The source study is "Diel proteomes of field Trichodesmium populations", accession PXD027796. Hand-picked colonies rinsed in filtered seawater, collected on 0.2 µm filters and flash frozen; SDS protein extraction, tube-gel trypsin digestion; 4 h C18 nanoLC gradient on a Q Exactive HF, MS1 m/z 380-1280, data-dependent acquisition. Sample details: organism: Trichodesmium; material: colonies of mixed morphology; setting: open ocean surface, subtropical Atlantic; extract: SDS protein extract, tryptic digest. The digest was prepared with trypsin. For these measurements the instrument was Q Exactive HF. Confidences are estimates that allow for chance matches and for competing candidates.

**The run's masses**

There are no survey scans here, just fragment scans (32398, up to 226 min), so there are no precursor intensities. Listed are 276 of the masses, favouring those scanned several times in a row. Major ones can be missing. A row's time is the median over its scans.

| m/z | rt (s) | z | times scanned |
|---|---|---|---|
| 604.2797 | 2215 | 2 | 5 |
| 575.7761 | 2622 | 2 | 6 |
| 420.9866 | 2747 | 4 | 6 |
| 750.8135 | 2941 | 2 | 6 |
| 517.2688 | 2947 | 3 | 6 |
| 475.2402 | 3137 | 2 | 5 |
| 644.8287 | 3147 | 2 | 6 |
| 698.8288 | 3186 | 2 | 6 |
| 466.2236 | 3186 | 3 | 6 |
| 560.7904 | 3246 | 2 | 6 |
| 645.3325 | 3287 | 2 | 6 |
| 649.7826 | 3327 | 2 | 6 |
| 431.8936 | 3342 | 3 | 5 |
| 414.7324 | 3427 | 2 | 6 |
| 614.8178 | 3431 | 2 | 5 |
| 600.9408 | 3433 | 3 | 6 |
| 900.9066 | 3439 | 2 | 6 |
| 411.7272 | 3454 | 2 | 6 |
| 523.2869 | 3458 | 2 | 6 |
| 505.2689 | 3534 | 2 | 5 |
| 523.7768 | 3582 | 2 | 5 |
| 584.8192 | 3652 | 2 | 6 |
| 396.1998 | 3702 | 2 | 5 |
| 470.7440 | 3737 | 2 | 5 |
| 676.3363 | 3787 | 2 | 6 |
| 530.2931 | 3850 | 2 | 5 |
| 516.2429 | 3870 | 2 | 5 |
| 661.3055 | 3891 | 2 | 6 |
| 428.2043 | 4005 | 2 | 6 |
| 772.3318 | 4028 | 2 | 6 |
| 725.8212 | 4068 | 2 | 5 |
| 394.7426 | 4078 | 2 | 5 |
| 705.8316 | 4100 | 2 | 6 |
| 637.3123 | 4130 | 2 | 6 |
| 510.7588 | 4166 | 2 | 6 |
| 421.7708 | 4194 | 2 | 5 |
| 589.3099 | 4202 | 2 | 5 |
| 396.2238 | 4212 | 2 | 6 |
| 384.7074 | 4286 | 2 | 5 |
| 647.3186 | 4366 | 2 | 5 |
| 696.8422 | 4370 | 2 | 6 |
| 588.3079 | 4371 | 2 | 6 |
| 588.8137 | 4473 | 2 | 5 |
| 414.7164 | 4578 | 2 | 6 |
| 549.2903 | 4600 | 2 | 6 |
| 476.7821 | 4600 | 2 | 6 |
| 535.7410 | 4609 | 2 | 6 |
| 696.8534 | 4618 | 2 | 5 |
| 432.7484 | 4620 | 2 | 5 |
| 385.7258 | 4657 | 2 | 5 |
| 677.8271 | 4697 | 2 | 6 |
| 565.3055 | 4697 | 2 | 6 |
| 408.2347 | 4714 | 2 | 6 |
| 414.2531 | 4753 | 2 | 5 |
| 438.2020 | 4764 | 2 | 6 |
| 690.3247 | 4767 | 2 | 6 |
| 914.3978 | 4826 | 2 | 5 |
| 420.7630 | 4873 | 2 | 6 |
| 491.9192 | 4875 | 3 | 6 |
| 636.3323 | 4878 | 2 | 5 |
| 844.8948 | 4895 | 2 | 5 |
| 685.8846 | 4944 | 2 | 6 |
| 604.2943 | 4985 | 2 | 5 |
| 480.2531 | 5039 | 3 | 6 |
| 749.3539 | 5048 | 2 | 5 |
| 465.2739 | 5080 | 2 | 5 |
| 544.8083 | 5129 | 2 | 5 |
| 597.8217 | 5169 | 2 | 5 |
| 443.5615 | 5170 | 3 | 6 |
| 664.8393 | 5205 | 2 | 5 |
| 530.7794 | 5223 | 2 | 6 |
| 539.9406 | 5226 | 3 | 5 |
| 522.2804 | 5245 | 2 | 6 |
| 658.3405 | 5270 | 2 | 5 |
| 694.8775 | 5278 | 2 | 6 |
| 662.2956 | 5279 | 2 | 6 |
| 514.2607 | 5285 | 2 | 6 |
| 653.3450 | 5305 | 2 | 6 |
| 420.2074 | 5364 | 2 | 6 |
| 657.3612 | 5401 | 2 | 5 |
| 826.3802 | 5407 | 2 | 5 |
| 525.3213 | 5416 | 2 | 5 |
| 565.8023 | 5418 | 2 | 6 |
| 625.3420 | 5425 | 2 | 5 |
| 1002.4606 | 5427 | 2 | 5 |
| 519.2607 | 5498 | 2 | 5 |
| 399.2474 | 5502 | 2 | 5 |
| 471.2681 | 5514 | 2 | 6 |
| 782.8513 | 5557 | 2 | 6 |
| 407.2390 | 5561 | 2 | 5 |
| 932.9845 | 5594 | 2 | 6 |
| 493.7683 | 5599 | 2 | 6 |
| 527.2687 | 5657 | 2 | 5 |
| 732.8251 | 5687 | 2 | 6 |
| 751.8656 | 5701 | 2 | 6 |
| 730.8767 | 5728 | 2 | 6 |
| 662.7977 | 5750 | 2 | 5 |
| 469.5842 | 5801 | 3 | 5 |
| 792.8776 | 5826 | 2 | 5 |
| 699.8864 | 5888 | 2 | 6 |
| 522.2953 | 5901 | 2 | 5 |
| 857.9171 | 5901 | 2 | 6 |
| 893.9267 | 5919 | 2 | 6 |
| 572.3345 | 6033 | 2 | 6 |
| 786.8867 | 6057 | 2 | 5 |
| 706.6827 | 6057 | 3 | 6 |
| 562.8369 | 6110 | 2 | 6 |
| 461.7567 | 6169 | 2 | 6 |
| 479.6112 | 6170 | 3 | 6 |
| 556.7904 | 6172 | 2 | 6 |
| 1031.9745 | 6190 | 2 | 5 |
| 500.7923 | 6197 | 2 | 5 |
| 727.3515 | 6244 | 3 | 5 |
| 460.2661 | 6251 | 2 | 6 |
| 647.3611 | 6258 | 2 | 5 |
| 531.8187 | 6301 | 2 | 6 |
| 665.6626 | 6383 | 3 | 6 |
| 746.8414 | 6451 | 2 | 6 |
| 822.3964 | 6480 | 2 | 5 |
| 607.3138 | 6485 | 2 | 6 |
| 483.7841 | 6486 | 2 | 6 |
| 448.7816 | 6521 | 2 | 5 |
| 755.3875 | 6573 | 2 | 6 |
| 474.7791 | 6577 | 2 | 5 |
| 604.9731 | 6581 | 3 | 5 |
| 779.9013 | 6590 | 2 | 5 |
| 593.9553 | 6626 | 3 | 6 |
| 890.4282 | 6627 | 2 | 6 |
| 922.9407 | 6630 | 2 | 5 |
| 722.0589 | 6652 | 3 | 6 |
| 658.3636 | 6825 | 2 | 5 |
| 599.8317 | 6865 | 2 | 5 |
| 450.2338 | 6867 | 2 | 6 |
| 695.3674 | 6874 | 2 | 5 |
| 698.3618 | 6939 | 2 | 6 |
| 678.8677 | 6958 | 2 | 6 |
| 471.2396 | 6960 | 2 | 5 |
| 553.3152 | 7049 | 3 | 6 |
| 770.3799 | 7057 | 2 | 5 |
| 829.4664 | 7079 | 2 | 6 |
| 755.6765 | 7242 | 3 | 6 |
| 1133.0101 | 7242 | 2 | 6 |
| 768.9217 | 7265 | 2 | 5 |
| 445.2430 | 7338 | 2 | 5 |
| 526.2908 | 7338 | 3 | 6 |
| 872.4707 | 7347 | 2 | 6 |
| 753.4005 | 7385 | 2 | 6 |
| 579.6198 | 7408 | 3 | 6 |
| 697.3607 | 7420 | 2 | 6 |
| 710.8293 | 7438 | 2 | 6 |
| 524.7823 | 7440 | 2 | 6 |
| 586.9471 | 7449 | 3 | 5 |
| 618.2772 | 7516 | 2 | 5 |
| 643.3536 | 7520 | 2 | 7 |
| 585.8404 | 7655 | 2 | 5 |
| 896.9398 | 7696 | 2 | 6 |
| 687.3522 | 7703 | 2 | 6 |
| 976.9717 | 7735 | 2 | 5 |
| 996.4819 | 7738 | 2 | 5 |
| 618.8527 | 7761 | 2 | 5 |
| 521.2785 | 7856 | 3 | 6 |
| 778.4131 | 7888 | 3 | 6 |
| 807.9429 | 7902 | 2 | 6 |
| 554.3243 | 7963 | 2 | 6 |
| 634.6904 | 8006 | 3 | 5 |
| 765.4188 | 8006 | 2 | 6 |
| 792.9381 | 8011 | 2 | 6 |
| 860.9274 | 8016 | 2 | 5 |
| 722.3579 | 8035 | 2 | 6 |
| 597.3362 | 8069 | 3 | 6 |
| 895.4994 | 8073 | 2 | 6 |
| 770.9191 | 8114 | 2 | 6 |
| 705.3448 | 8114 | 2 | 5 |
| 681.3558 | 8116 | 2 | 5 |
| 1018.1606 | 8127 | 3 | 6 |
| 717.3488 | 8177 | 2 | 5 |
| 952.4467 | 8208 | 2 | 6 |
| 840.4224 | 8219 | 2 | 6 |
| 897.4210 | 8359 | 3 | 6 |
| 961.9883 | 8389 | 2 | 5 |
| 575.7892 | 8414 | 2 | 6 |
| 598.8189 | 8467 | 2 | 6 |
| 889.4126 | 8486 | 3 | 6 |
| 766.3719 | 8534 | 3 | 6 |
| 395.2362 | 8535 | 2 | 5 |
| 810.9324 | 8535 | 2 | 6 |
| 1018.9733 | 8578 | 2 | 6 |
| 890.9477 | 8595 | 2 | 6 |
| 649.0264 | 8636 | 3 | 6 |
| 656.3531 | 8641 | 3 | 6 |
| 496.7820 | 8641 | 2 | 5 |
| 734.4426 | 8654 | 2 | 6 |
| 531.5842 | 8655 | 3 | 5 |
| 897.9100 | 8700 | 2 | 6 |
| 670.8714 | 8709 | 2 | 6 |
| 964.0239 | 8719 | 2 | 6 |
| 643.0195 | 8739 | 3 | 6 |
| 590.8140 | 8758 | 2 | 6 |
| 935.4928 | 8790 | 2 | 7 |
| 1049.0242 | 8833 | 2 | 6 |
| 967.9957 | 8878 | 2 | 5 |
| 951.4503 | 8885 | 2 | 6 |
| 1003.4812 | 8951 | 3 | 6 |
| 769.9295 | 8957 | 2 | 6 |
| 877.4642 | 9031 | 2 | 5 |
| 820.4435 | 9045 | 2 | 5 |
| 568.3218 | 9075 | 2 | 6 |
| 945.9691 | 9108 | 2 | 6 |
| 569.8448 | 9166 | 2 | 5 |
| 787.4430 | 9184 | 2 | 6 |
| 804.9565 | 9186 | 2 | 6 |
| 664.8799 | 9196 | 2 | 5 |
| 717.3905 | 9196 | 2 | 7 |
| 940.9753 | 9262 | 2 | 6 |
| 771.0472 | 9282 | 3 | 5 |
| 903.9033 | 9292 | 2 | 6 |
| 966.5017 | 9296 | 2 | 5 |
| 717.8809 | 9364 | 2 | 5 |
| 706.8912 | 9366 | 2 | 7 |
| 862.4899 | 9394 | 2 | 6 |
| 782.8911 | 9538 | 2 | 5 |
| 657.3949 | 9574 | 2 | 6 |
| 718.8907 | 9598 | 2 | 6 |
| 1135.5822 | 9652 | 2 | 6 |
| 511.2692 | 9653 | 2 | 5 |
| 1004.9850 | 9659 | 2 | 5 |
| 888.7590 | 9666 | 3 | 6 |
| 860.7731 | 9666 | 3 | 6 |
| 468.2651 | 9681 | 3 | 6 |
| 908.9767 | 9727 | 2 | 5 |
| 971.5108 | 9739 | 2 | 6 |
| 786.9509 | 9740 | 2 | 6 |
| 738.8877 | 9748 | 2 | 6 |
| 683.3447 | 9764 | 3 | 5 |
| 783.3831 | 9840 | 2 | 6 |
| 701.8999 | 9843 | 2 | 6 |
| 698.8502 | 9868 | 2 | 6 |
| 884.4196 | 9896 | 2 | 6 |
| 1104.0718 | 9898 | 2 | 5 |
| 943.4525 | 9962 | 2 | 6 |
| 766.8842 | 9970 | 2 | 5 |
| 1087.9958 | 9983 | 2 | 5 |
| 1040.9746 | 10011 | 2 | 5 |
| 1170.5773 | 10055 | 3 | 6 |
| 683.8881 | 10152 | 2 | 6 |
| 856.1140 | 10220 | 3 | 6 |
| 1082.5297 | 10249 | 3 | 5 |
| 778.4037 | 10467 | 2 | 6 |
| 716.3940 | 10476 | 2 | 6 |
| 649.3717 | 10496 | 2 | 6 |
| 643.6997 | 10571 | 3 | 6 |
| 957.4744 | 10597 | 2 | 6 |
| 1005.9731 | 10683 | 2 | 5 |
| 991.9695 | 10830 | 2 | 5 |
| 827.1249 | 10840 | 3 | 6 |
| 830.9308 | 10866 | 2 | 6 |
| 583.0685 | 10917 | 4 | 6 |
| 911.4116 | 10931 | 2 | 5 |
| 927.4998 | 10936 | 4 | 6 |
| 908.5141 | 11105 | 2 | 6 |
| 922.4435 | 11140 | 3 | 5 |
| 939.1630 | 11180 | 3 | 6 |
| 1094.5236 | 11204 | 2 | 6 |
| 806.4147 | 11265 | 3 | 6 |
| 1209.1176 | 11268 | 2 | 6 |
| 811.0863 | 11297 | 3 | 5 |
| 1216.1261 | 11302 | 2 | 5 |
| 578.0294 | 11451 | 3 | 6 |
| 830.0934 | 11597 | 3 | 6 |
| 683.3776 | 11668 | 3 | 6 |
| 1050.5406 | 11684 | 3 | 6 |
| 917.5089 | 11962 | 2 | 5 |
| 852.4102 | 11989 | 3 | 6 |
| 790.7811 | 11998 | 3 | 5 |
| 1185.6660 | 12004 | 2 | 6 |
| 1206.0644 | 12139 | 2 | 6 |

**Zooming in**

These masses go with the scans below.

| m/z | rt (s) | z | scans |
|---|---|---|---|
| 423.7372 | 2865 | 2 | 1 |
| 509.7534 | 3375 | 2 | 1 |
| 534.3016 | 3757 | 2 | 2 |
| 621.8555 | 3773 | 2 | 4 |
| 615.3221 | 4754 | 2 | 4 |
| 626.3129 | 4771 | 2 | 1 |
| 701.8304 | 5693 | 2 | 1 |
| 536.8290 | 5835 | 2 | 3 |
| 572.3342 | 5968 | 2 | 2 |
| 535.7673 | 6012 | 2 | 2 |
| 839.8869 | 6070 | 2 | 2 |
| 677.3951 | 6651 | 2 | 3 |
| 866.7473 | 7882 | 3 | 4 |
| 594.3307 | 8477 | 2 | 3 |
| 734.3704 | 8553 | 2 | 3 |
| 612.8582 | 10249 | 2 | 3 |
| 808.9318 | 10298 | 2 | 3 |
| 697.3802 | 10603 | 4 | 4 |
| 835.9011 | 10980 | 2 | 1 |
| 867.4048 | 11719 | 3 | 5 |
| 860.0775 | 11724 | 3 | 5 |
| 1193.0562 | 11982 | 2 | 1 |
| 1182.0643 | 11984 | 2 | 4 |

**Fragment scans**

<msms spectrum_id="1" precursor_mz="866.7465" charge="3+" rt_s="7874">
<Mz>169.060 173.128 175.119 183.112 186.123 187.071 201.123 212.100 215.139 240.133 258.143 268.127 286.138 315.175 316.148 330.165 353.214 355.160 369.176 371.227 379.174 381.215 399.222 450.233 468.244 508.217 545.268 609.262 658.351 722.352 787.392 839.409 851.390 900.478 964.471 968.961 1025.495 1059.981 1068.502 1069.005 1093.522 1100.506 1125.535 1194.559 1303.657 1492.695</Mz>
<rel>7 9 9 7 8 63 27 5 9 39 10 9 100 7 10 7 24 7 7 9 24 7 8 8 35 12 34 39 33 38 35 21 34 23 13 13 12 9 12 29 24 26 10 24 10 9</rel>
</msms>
Peak assignments: 175.119 [y1]; 379.174 [y3]; 508.217 [y4]; 609.262 [y5]; 722.352 [y6]; 851.390 [y7]; 964.471 [y8]; 1093.522 [y9]; 1194.559 [y10]; 1100.506 [y19^2]; 187.071 [b2]; 286.138 [b3]; 399.222 [b4]; 315.175 [y3-64]; 545.268 [y5-64]; 658.351 [y6-64]; 787.392 [y7-64]; 900.478 [y8-64]; 1492.695 [y13-64]; 1068.502 [y19-64^2]; 169.060 [b2-18]; 268.127 [b3-18]; 381.215 [b4-18]; 468.244 [b5-18]; 839.409 [b8-18]; 258.143 [a3]; 371.227 [a4]; 173.128 [internal IS-28]; 183.112 [internal IS-18]; 186.123 [internal GK]; 201.123 [internal IS]; 215.139 [internal IT]; 330.165 [internal SLE]; 1069.005 [y19-64^2 13C]
Proposed peptide: EGVISLEEGKSM(+15.99)QTELEITEGM(+15.99)R
Assignment confidence: very high

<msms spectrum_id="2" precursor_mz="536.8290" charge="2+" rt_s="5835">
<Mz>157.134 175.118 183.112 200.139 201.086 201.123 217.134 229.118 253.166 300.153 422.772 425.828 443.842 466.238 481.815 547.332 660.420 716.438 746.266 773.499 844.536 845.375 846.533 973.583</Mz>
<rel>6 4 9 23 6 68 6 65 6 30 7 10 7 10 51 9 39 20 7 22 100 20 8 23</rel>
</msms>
Peak assignments: 547.332 [y4]; 660.420 [y5]; 773.499 [y6]; 844.536 [y7]; 422.772 [y7^2]; 973.583 [y8]; 229.118 [b2]; 300.153 [b3]; 201.123 [a2]; 201.086 [internal EA]
Proposed peptide: VEAIIRPFK
Assignment confidence: very high

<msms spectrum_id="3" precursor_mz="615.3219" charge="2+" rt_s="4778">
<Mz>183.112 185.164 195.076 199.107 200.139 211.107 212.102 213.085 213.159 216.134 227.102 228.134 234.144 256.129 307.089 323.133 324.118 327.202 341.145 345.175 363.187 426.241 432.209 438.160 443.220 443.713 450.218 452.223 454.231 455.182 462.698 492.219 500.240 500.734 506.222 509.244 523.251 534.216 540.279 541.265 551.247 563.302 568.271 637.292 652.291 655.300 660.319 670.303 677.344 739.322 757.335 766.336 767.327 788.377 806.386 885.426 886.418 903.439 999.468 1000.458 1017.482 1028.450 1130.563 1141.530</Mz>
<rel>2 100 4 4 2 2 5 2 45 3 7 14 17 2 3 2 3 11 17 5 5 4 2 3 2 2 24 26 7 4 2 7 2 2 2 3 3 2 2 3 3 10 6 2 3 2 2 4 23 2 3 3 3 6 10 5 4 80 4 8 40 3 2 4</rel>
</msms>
Peak assignments: 234.144 [y2]; 363.187 [y3]; 450.218 [y4]; 563.302 [y5]; 677.344 [y6]; 806.386 [y7]; 903.439 [y8]; 452.223 [y8^2]; 1017.482 [y9]; 509.244 [y9^2]; 1130.563 [y10]; 213.159 [b2]; 327.202 [b3]; 216.134 [y2-18]; 345.175 [y3-18]; 432.209 [y4-18]; 660.319 [y6-17]; 788.377 [y7-18]; 885.426 [y8-18]; 886.418 [y8-17]; 443.220 [y8-18^2]; 443.713 [y8-17^2]; 999.468 [y9-18]; 1000.458 [y9-17]; 500.240 [y9-18^2]; 500.734 [y9-17^2]; 185.164 [a2]; 199.107 [internal PE-28]; 200.139 [internal IN-28]; 212.102 [internal NP]; 227.102 [internal PE]; 228.134 [internal IN]; 323.133 [internal NPE-18]; 341.145 [internal NPE]; 454.231 [internal INPE]; 670.303 [internal PENLSE]
Proposed peptide: VINPENLSESK
Assignment confidence: very high

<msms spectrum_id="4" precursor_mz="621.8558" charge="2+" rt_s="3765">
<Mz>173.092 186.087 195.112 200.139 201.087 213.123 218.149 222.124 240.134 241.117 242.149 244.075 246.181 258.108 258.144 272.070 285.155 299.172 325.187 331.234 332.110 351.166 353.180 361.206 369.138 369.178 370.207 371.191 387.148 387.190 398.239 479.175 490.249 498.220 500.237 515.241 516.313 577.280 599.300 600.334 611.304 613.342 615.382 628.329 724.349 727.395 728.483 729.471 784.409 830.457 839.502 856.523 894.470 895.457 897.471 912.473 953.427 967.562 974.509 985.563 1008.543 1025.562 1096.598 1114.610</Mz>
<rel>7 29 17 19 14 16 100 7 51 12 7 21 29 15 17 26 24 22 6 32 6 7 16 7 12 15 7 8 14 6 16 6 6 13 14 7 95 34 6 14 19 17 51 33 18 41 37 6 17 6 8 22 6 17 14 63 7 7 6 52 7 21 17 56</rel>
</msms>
Peak assignments: 218.149 [y2]; 331.234 [y3]; 516.313 [y5]; 615.382 [y6]; 856.523 [y8]; 985.563 [y9]; 1114.610 [y10]; 258.144 [b2]; 387.190 [b3]; 515.241 [b4]; 628.329 [b5]; 727.395 [b6]; 912.473 [b8]; 1025.562 [b9]; 1096.598 [b10]; 200.139 [y2-18]; 839.502 [y8-17]; 967.562 [y9-18]; 240.134 [b2-18]; 241.117 [b2-17]; 369.178 [b3-18]; 498.220 [b4-17]; 611.304 [b5-17]; 894.470 [b8-18]; 895.457 [b8-17]; 1008.543 [b9-17]; 600.334 [a5]; 613.342 [precursor-17^2]; 186.087 [internal GQ]; 242.149 [internal QL]; 258.108 [internal EQ]; 285.155 [internal VGQ]; 299.172 [internal GQI]; 353.180 [internal EQL-18]; 369.138 [internal EEQ-18]; 370.207 [internal GQIA]; 371.191 [internal EQL]; 387.148 [internal EEQ]; 398.239 [internal QLVG]; 500.237 [internal EEQL]
Proposed peptide: KEEQLVGQIAK
Assignment confidence: very high

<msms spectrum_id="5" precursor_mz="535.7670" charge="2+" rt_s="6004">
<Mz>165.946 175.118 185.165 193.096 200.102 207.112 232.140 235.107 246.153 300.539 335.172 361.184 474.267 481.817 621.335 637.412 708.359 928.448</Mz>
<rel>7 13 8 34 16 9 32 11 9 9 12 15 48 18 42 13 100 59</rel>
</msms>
Peak assignments: 175.118 [y1]; 232.140 [y2]; 361.184 [y3]; 474.267 [y4]; 621.335 [y5]; 708.359 [y6]; 928.448 [y8]; 200.102 [b3]; 207.112 [internal SF-28]; 235.107 [internal SF]
Proposed peptide: AAGYSFIEGR
Assignment confidence: very high

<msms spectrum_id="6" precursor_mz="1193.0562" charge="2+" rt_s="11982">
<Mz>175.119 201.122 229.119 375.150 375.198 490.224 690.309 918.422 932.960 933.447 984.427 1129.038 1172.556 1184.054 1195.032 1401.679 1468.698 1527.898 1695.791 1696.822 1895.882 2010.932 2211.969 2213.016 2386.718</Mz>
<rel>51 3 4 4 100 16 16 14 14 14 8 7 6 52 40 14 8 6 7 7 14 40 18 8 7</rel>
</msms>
Peak assignments: 175.119 [y1]; 375.198 [y3]; 490.224 [y4]; 690.309 [y6]; 918.422 [y8]; 1401.679 [y13]; 229.119 [b2]; 984.427 [b8]; 1695.791 [b15]; 1895.882 [b17]; 2010.932 [b18]; 201.122 [a2]; 1184.054 [precursor-18^2]
Proposed peptide: EVYEALQELLAGEVEAEDAER and a sodium ion in place of a proton (+21.982 Da), position not fixed by the fragments
Assignment confidence: low

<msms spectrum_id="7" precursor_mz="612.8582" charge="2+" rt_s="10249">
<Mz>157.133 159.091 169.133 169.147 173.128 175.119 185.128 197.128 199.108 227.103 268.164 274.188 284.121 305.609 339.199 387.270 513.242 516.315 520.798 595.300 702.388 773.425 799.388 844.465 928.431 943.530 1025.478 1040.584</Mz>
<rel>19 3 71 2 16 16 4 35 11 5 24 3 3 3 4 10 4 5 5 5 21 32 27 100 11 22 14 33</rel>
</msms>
Peak assignments: no ion series assigned
Proposed peptide: unidentified

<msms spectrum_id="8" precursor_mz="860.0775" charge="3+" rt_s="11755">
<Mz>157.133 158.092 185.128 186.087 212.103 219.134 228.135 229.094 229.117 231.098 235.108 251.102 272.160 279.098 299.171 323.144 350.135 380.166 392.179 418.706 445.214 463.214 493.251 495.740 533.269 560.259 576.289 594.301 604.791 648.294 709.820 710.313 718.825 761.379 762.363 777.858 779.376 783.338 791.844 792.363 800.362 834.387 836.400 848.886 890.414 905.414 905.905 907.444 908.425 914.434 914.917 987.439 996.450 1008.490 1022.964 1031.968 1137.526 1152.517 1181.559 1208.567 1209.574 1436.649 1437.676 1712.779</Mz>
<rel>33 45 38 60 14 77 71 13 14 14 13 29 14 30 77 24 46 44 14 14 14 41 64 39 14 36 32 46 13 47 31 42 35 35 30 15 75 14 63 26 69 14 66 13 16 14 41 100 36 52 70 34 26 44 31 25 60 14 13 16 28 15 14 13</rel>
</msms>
Peak assignments: 219.134 [y2]; 186.087 [b2]; 323.144 [b3]; 380.166 [b4]; 493.251 [b5]; 594.301 [b6]; 779.376 [b8]; 836.400 [b9]; 418.706 [b9^2]; 907.444 [b10]; 1008.490 [b11]; 1137.526 [b12]; 1208.567 [b13]; 604.791 [b13^2]; 1436.649 [b15]; 718.825 [b15^2]; 800.362 [b16^2]; 1712.779 [b17]; 914.434 [b18^2]; 272.160 [y3-18]; 576.289 [b6-18]; 761.379 [b8-18]; 762.363 [b8-17]; 890.414 [b10-17]; 445.214 [b10-18^2]; 495.740 [b11-18^2]; 560.259 [b12-18^2]; 709.820 [b15-18^2]; 710.313 [b15-17^2]; 791.844 [b16-17^2]; 905.414 [b18-18^2]; 905.905 [b18-17^2]; 987.439 [b19-17^2]; 1022.964 [b20-17^2]; 158.092 [a2]; 157.133 [internal AI-28]; 185.128 [internal AI]; 228.135 [internal IN]; 229.094 [internal NN]; 229.117 [internal ID]; 231.098 [internal TE]; 235.108 [internal YA]; 251.102 [internal DY-28]; 279.098 [internal DY]; 299.171 [internal AIN]; 350.135 [internal DYA]; 392.179 [internal YID]
Proposed peptide: ANHGITGQGATEANNYIDYAINALS
Assignment confidence: very high

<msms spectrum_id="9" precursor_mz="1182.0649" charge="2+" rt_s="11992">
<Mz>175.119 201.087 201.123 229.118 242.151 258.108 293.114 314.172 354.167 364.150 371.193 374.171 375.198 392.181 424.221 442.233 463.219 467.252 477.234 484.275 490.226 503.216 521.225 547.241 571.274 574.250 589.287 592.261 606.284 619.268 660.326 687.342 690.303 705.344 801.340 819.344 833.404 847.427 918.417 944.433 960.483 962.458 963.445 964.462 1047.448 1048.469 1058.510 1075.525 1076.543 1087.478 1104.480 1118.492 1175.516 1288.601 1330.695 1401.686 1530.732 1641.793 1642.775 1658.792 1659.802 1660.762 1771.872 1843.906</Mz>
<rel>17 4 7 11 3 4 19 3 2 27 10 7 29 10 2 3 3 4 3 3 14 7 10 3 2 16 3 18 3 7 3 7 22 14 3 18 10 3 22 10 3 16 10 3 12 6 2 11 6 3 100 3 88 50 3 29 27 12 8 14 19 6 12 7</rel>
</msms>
Peak assignments: 175.119 [y1]; 375.198 [y3]; 490.226 [y4]; 619.268 [y5]; 690.303 [y6]; 819.344 [y7]; 918.417 [y8]; 1104.480 [y10]; 1175.516 [y11]; 1288.601 [y12]; 1401.686 [y13]; 1530.732 [y14]; 1658.792 [y15]; 1771.872 [y16]; 229.118 [b2]; 392.181 [b3]; 521.225 [b4]; 592.261 [b5]; 705.344 [b6]; 833.404 [b7]; 1075.525 [b9]; 801.340 [y7-18]; 374.171 [b3-18]; 503.216 [b4-18]; 574.250 [b5-18]; 944.433 [b8-18]; 1058.510 [b9-17]; 201.123 [a2]; 201.087 [internal EA]; 242.151 [internal LQ]; 258.108 [internal QE]; 293.114 [internal YE]; 314.172 [internal EAL]; 364.150 [internal YEA]; 371.193 [internal LQE]; 463.219 [internal VYEA]; 477.234 [internal YEAL]; 484.275 [internal LQEL]; 1659.802 [y15 13C]
Proposed peptide: EVYEALQELLAGEVEAEDAER
Assignment confidence: very high

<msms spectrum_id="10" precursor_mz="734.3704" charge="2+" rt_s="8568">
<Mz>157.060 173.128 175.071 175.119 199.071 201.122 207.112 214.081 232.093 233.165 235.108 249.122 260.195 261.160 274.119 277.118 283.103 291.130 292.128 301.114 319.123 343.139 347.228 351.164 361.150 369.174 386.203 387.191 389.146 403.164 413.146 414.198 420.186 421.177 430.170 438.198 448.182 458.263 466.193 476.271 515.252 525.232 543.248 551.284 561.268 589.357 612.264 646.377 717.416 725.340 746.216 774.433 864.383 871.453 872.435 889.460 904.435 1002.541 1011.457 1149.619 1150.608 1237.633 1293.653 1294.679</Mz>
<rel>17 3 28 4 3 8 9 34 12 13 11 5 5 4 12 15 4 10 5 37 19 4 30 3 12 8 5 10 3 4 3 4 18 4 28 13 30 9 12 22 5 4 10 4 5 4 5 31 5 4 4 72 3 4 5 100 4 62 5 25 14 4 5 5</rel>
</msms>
Peak assignments: 260.195 [y2]; 347.228 [y3]; 476.271 [y4]; 589.357 [y5]; 646.377 [y6]; 717.416 [y7]; 774.433 [y8]; 889.460 [y9]; 1002.541 [y10]; 1149.619 [y11]; 1293.653 [y13]; 175.071 [b2]; 232.093 [b3]; 319.123 [b4]; 466.193 [b5]; 458.263 [y4-18]; 871.453 [y9-18]; 872.435 [y9-17]; 157.060 [b2-18]; 214.081 [b3-18]; 301.114 [b4-18]; 448.182 [b5-18]; 561.268 [b6-18]; 291.130 [a4]; 438.198 [a5]; 173.128 [internal SL-28]; 201.122 [internal SL]; 207.112 [internal SF-28]; 233.165 [internal FI-28]; 235.108 [internal SF]; 261.160 [internal FI]; 274.119 [internal GSF-18]; 292.128 [internal GSF]
Proposed peptide: SSGSFIDGAGLESLK
Assignment confidence: very high

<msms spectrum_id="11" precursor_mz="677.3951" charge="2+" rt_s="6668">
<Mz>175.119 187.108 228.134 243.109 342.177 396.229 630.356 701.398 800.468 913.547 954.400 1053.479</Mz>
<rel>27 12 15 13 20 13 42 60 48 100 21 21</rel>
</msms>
Peak assignments: 175.119 [y1]; 630.356 [y6]; 701.398 [y7]; 800.468 [y8]; 913.547 [y9]; 228.134 [b3]; 342.177 [b4]; 243.109 [internal GAN]
Proposed peptide: VGANVLVAPGTSIR
Assignment confidence: very high

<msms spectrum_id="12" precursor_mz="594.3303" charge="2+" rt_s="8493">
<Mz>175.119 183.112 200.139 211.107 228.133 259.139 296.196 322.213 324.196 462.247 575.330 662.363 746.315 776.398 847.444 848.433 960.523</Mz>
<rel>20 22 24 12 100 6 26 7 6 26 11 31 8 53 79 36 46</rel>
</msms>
Peak assignments: 175.119 [y1]; 462.247 [y3]; 575.330 [y4]; 662.363 [y5]; 776.398 [y6]; 847.444 [y7]; 960.523 [y8]; 228.133 [b2]; 259.139 [y2-17]; 211.107 [b2-17]; 324.196 [b3-17]; 200.139 [a2]
Proposed peptide: LNIANSIWTR
Assignment confidence: very high

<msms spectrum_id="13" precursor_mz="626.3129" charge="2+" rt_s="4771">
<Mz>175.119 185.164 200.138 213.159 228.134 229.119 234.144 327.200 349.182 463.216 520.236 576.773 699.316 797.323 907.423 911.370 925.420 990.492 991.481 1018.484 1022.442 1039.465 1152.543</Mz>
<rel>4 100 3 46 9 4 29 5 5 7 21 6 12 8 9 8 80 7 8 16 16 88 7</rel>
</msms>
Compared with scan 3, the neutral mass is about 21.98 Da heavier. Recurring here: that scan's b2, b3 and y2. Shifted by that mass, divided by the ion's charge: scan 3's y6 to 699.316, y8 to 925.420, y8^2 to 463.216, y9 to 1039.465, y9^2 to 520.236.
Peak assignments: 234.144 [y2]; 699.316 [y6]; 925.420 [y8]; 463.216 [y8^2]; 1039.465 [y9]; 520.236 [y9^2]; 1152.543 [y10]; 576.773 [y10^2]; 213.159 [b2]; 327.200 [b3]; 1018.484 [b9]; 907.423 [y8-18]; 1022.442 [y9-17]; 185.164 [a2]; 200.138 [internal IN-28]; 228.134 [internal IN]
Proposed peptide: VINPENLSESK and a sodium ion in place of a proton (+21.982 Da), position not fixed by the fragments
Assignment confidence: high

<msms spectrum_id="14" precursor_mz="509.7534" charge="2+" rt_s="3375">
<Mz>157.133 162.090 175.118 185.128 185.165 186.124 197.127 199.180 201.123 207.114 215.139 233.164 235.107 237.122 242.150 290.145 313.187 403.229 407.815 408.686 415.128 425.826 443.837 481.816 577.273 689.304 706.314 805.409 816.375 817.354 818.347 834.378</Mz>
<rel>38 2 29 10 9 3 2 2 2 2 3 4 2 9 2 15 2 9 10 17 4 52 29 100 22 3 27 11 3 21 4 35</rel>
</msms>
Peak assignments: 175.118 [y1]; 290.145 [y2]; 403.229 [y3]; 577.273 [y4]; 706.314 [y5]; 834.378 [y6]; 185.128 [b2]; 313.187 [b3]; 817.354 [y6-17]; 408.686 [y6-18^2]; 157.133 [a2]; 242.150 [internal LQ]
Proposed peptide: ALQEC(+71.04)IDR
Assignment confidence: high

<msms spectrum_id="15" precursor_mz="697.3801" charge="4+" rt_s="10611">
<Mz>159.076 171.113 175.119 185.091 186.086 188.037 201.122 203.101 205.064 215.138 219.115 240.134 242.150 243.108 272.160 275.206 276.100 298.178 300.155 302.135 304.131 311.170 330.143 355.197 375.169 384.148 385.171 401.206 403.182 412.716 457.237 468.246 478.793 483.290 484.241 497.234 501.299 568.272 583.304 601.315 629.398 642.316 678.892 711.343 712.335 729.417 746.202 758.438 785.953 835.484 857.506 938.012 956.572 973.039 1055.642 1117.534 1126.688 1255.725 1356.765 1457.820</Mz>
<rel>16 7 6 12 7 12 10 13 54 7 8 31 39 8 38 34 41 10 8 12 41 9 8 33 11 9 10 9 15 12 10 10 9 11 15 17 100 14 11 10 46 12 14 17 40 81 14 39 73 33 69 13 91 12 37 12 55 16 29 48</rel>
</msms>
Peak assignments: 275.206 [y2]; 501.299 [y4]; 629.398 [y5]; 758.438 [y6]; 857.506 [y7]; 956.572 [y8]; 478.793 [y8^2]; 1055.642 [y9]; 1126.688 [y10]; 1255.725 [y11]; 1356.765 [y12]; 678.892 [y12^2]; 1457.820 [y13]; 729.417 [y13^2]; 785.953 [y14^2]; 835.484 [y15^2]; 973.039 [y18^2]; 159.076 [b2]; 272.160 [b3]; 642.316 [b7]; 1117.534 [b12]; 483.290 [y4-18]; 242.150 [y4-18^2]; 497.234 [b5-17]; 568.272 [b6-17]; 711.343 [b8-18]; 712.335 [b8-17]; 171.113 [internal AV]; 185.091 [internal TT-18]; 186.086 [internal NA]; 201.122 [internal SI]; 203.101 [internal TT]; 205.064 [internal GM(+15.99)]; 215.138 [internal LT]; 243.108 [internal QN]; 276.100 [internal AGM(+15.99)]; 300.155 [internal EAV]; 302.135 [internal TEA]; 304.131 [internal GM(+15.99)V]; 355.197 [internal EKP]; 375.169 [internal AGM(+15.99)V]; 403.182 [internal TTEA]; 484.241 [internal EKPE]
Proposed peptide: SALQNAGSIAGM(+15.99)VLTTEAVVVEKPEKK
Assignment confidence: very high

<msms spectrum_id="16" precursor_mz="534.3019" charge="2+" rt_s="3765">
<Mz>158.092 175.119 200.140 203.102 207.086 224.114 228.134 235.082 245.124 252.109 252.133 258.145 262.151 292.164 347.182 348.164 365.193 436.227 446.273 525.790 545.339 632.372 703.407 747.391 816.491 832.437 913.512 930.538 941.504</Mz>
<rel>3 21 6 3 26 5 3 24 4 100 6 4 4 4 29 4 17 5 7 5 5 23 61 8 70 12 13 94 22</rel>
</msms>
Peak assignments: no ion series assigned
Proposed peptide: none found

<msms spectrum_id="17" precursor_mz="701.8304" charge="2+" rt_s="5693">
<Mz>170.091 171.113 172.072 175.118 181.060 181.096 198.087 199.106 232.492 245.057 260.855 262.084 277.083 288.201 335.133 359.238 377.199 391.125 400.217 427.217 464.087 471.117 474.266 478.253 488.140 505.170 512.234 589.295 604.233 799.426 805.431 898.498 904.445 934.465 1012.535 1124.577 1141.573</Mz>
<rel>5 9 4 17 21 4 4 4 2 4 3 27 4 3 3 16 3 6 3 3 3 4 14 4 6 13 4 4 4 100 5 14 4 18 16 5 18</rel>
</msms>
Peak assignments: 175.118 [y1]; 288.201 [y2]; 359.238 [y3]; 474.266 [y4]; 589.295 [y5]; 799.426 [y7]; 400.217 [y7^2]; 898.498 [y8]; 1012.535 [y9]; 1141.573 [y10]; 262.084 [b2]; 391.125 [b3]; 505.170 [b4]; 604.233 [b5]; 198.087 [b2-64]; 245.057 [b2-17]; 488.140 [b4-17]; 277.083 [internal M(+15.99)E]; 512.234 [internal PIDDA]
Proposed peptide: NM(+15.99)ENVPIDDAIR
Assignment confidence: high

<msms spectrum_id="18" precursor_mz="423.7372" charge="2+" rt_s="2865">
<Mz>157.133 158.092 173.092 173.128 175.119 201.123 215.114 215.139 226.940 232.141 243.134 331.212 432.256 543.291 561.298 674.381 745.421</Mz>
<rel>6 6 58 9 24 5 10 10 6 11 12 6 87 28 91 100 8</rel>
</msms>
Peak assignments: 175.119 [y1]; 232.141 [y2]; 331.212 [y3]; 432.256 [y4]; 561.298 [y5]; 674.381 [y6]; 745.421 [y7]; 173.092 [b2]; 158.092 [y1-17]; 215.114 [y2-17]; 543.291 [y5-18]; 173.128 [internal TV-28]; 201.123 [internal TV]; 215.139 [internal LE-28]; 243.134 [internal LE]
Proposed peptide: TALETVGR
Assignment confidence: very high

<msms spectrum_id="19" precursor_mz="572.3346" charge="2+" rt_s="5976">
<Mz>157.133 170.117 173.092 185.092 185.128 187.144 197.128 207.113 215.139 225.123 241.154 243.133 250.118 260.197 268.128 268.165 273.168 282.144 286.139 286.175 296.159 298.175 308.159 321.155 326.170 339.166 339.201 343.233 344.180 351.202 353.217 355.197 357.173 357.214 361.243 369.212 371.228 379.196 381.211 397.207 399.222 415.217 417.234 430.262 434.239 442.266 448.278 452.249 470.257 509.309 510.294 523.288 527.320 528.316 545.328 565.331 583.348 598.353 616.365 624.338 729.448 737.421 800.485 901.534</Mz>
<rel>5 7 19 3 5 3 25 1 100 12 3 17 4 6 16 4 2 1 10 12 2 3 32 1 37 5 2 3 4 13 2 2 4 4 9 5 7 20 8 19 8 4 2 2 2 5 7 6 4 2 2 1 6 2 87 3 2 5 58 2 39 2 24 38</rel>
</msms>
Peak assignments: 260.197 [y2]; 361.243 [y3]; 448.278 [y4]; 545.328 [y5]; 273.168 [y5^2]; 616.365 [y6]; 729.448 [y7]; 800.485 [y8]; 901.534 [y9]; 243.133 [b2]; 344.180 [b3]; 415.217 [b4]; 343.233 [y3-18]; 430.262 [y4-18]; 527.320 [y5-18]; 598.353 [y6-18]; 442.266 [y9-18^2]; 225.123 [b2-18]; 326.170 [b3-18]; 397.207 [b4-18]; 510.294 [b5-18]; 215.139 [a2]; 157.133 [internal AL-28]; 173.092 [internal TA]; 185.092 [internal PS]; 185.128 [internal AL]; 268.128 [internal PST-18]; 268.165 [internal ITA-18]; 286.139 [internal PST]; 286.175 [internal ITA]; 353.217 [internal ALAP]; 357.173 [internal APST]; 357.214 [internal TALA]; 369.212 [internal LAPS]; 399.222 [internal PSTI]
Proposed peptide: EITALAPSTIK
Assignment confidence: low
Alternative assignments: EITALAPSTLK (very low)
Mass alone cannot separate the I and L versions.

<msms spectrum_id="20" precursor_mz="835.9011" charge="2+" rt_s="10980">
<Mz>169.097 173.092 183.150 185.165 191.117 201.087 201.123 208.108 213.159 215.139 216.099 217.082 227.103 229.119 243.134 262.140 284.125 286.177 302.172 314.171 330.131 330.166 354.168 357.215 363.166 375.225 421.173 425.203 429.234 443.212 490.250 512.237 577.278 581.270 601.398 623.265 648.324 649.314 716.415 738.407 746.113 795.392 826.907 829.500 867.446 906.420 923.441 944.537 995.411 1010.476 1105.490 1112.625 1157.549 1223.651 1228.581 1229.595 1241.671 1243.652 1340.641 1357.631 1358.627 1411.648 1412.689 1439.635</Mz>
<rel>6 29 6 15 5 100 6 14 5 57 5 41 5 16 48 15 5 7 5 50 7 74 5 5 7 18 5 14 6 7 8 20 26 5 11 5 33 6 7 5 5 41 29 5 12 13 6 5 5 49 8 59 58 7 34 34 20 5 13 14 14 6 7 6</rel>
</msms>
Peak assignments: 262.140 [y2]; 375.225 [y3]; 490.250 [y4]; 577.278 [y5]; 648.324 [y6]; 795.392 [y7]; 923.441 [y8]; 1010.476 [y9]; 1157.549 [y10]; 1228.581 [y11]; 1357.631 [y12]; 201.087 [b2]; 314.171 [b3]; 443.212 [b4]; 357.215 [y3-18]; 906.420 [y8-17]; 425.203 [b4-18]; 173.092 [a2]; 286.177 [a3]; 826.907 [precursor-18^2]; 201.123 [internal DL-28]; 215.139 [internal EL-28]; 216.099 [internal SQ]; 229.119 [internal DL]; 243.134 [internal EL]; 363.166 [internal FSQ]; 421.173 [internal FASD]; 1229.595 [y11 13C]; 1358.627 [y12 13C]
Proposed peptide: AELEAFSQFASDLDK
Assignment confidence: very high

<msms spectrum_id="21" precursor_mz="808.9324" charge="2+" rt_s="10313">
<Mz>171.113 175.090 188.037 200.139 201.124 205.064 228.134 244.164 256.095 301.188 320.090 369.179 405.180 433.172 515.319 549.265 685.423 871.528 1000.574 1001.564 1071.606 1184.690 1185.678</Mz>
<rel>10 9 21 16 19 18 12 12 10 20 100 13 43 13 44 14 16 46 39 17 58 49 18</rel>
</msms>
Peak assignments: 244.164 [y2]; 301.188 [y3]; 515.319 [y5]; 685.423 [y7]; 871.528 [y9]; 1000.574 [y10]; 1071.606 [y11]; 1184.690 [y12]; 205.064 [b2]; 320.090 [b3]; 433.172 [b4]; 256.095 [b3-64]; 369.179 [b4-64]; 405.180 [a4]; 171.113 [internal VA]; 201.124 [internal VT]
Proposed peptide: GM(+15.99)DILAESVAVTLGPK
Assignment confidence: very high

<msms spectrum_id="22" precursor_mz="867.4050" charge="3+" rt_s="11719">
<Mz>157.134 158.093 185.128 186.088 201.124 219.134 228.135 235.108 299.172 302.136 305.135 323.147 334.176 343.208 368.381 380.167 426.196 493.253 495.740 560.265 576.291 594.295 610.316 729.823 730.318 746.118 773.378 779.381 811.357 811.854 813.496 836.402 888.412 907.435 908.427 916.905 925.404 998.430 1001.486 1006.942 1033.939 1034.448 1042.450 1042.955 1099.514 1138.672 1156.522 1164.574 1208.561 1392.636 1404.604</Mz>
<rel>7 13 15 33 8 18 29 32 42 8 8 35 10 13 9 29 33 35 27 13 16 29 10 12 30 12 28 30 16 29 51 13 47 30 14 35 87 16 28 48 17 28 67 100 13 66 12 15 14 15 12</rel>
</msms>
Compared with scan 8, the neutral mass is about 21.98 Da heavier. Recurring here: scan 8's b4, b5, b6, b8, b9, b10, b13 and y2.
Peak assignments: 219.134 [y2]; 888.412 [y8]; 1001.486 [y9]; 1164.574 [y10]; 1392.636 [y12]; 186.088 [b2]; 323.147 [b3]; 380.167 [b4]; 493.253 [b5]; 594.295 [b6]; 779.381 [b8]; 836.402 [b9]; 907.435 [b10]; 1208.561 [b13]; 925.404 [b18^2]; 1006.942 [b19^2]; 1042.450 [b20^2]; 201.124 [y2-18]; 305.135 [b3-18]; 576.291 [b6-18]; 495.740 [b11-18^2]; 560.265 [b12-18^2]; 916.905 [b18-17^2]; 998.430 [b19-17^2]; 1033.939 [b20-17^2]; 158.093 [a2]; 157.134 [internal AI-28]; 185.128 [internal AI]; 228.135 [internal IN]; 235.108 [internal YA]; 299.172 [internal AIN]; 302.136 [internal ATE]; 1034.448 [b20-17^2 13C]; 1042.955 [b20^2 13C]
Proposed peptide: ANHGITGQGATEANNYIDYAINALS, carrying a sodium ion in place of a proton (+21.982 Da) at an undetermined site
Assignment confidence: high

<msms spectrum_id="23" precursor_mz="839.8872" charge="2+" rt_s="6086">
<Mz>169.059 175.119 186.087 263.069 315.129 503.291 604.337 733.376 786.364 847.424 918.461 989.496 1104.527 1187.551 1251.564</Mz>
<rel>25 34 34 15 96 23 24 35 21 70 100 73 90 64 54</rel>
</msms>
Peak assignments: 175.119 [y1]; 503.291 [y5]; 604.337 [y6]; 733.376 [y7]; 847.424 [y8]; 918.461 [y9]; 989.496 [y10]; 1104.527 [y11]; 1251.564 [y12]; 186.087 [b2]; 315.129 [b3]; 169.059 [b2-17]; 263.069 [internal M(+15.99)D]
Proposed peptide: ANELM(+15.99)DAANETGSAIR
Assignment confidence: very high

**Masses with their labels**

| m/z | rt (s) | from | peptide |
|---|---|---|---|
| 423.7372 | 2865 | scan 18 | TALETVGR |
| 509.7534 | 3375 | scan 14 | ALQEC(+71.04)IDR |
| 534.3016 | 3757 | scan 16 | unassigned |
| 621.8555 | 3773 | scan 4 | KEEQLVGQIAK |
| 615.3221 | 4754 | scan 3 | VINPENLSESK |
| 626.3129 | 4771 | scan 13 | VINPENLSESK + a sodium ion in place of a proton (+21.982 Da) (site open) |
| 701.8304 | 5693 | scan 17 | NM(+15.99)ENVPIDDAIR |
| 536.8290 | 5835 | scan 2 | VEAIIRPFK |
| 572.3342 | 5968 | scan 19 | EITALAPSTIK (I or L uncertain) |
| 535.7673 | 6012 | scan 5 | AAGYSFIEGR |
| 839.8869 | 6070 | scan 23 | ANELM(+15.99)DAANETGSAIR |
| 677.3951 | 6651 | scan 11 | VGANVLVAPGTSIR |
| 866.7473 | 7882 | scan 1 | EGVISLEEGKSM(+15.99)QTELEITEGM(+15.99)R |
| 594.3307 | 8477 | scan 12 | LNIANSIWTR |
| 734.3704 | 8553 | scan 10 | SSGSFIDGAGLESLK |
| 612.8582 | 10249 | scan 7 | unassigned |
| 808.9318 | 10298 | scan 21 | GM(+15.99)DILAESVAVTLGPK |
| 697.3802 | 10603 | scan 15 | SALQNAGSIAGM(+15.99)VLTTEAVVVEKPEKK |
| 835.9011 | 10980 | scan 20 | AELEAFSQFASDLDK |
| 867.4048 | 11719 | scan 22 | ANHGITGQGATEANNYIDYAINALS, carrying a sodium ion in place of a proton (+21.982 Da) at an undetermined site |
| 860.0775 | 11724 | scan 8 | ANHGITGQGATEANNYIDYAINALS |
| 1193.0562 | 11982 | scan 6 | EVYEALQELLAGEVEAEDAER + a sodium ion in place of a proton (+21.982 Da) (site open) (only a guess) |
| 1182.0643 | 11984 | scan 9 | EVYEALQELLAGEVEAEDAER |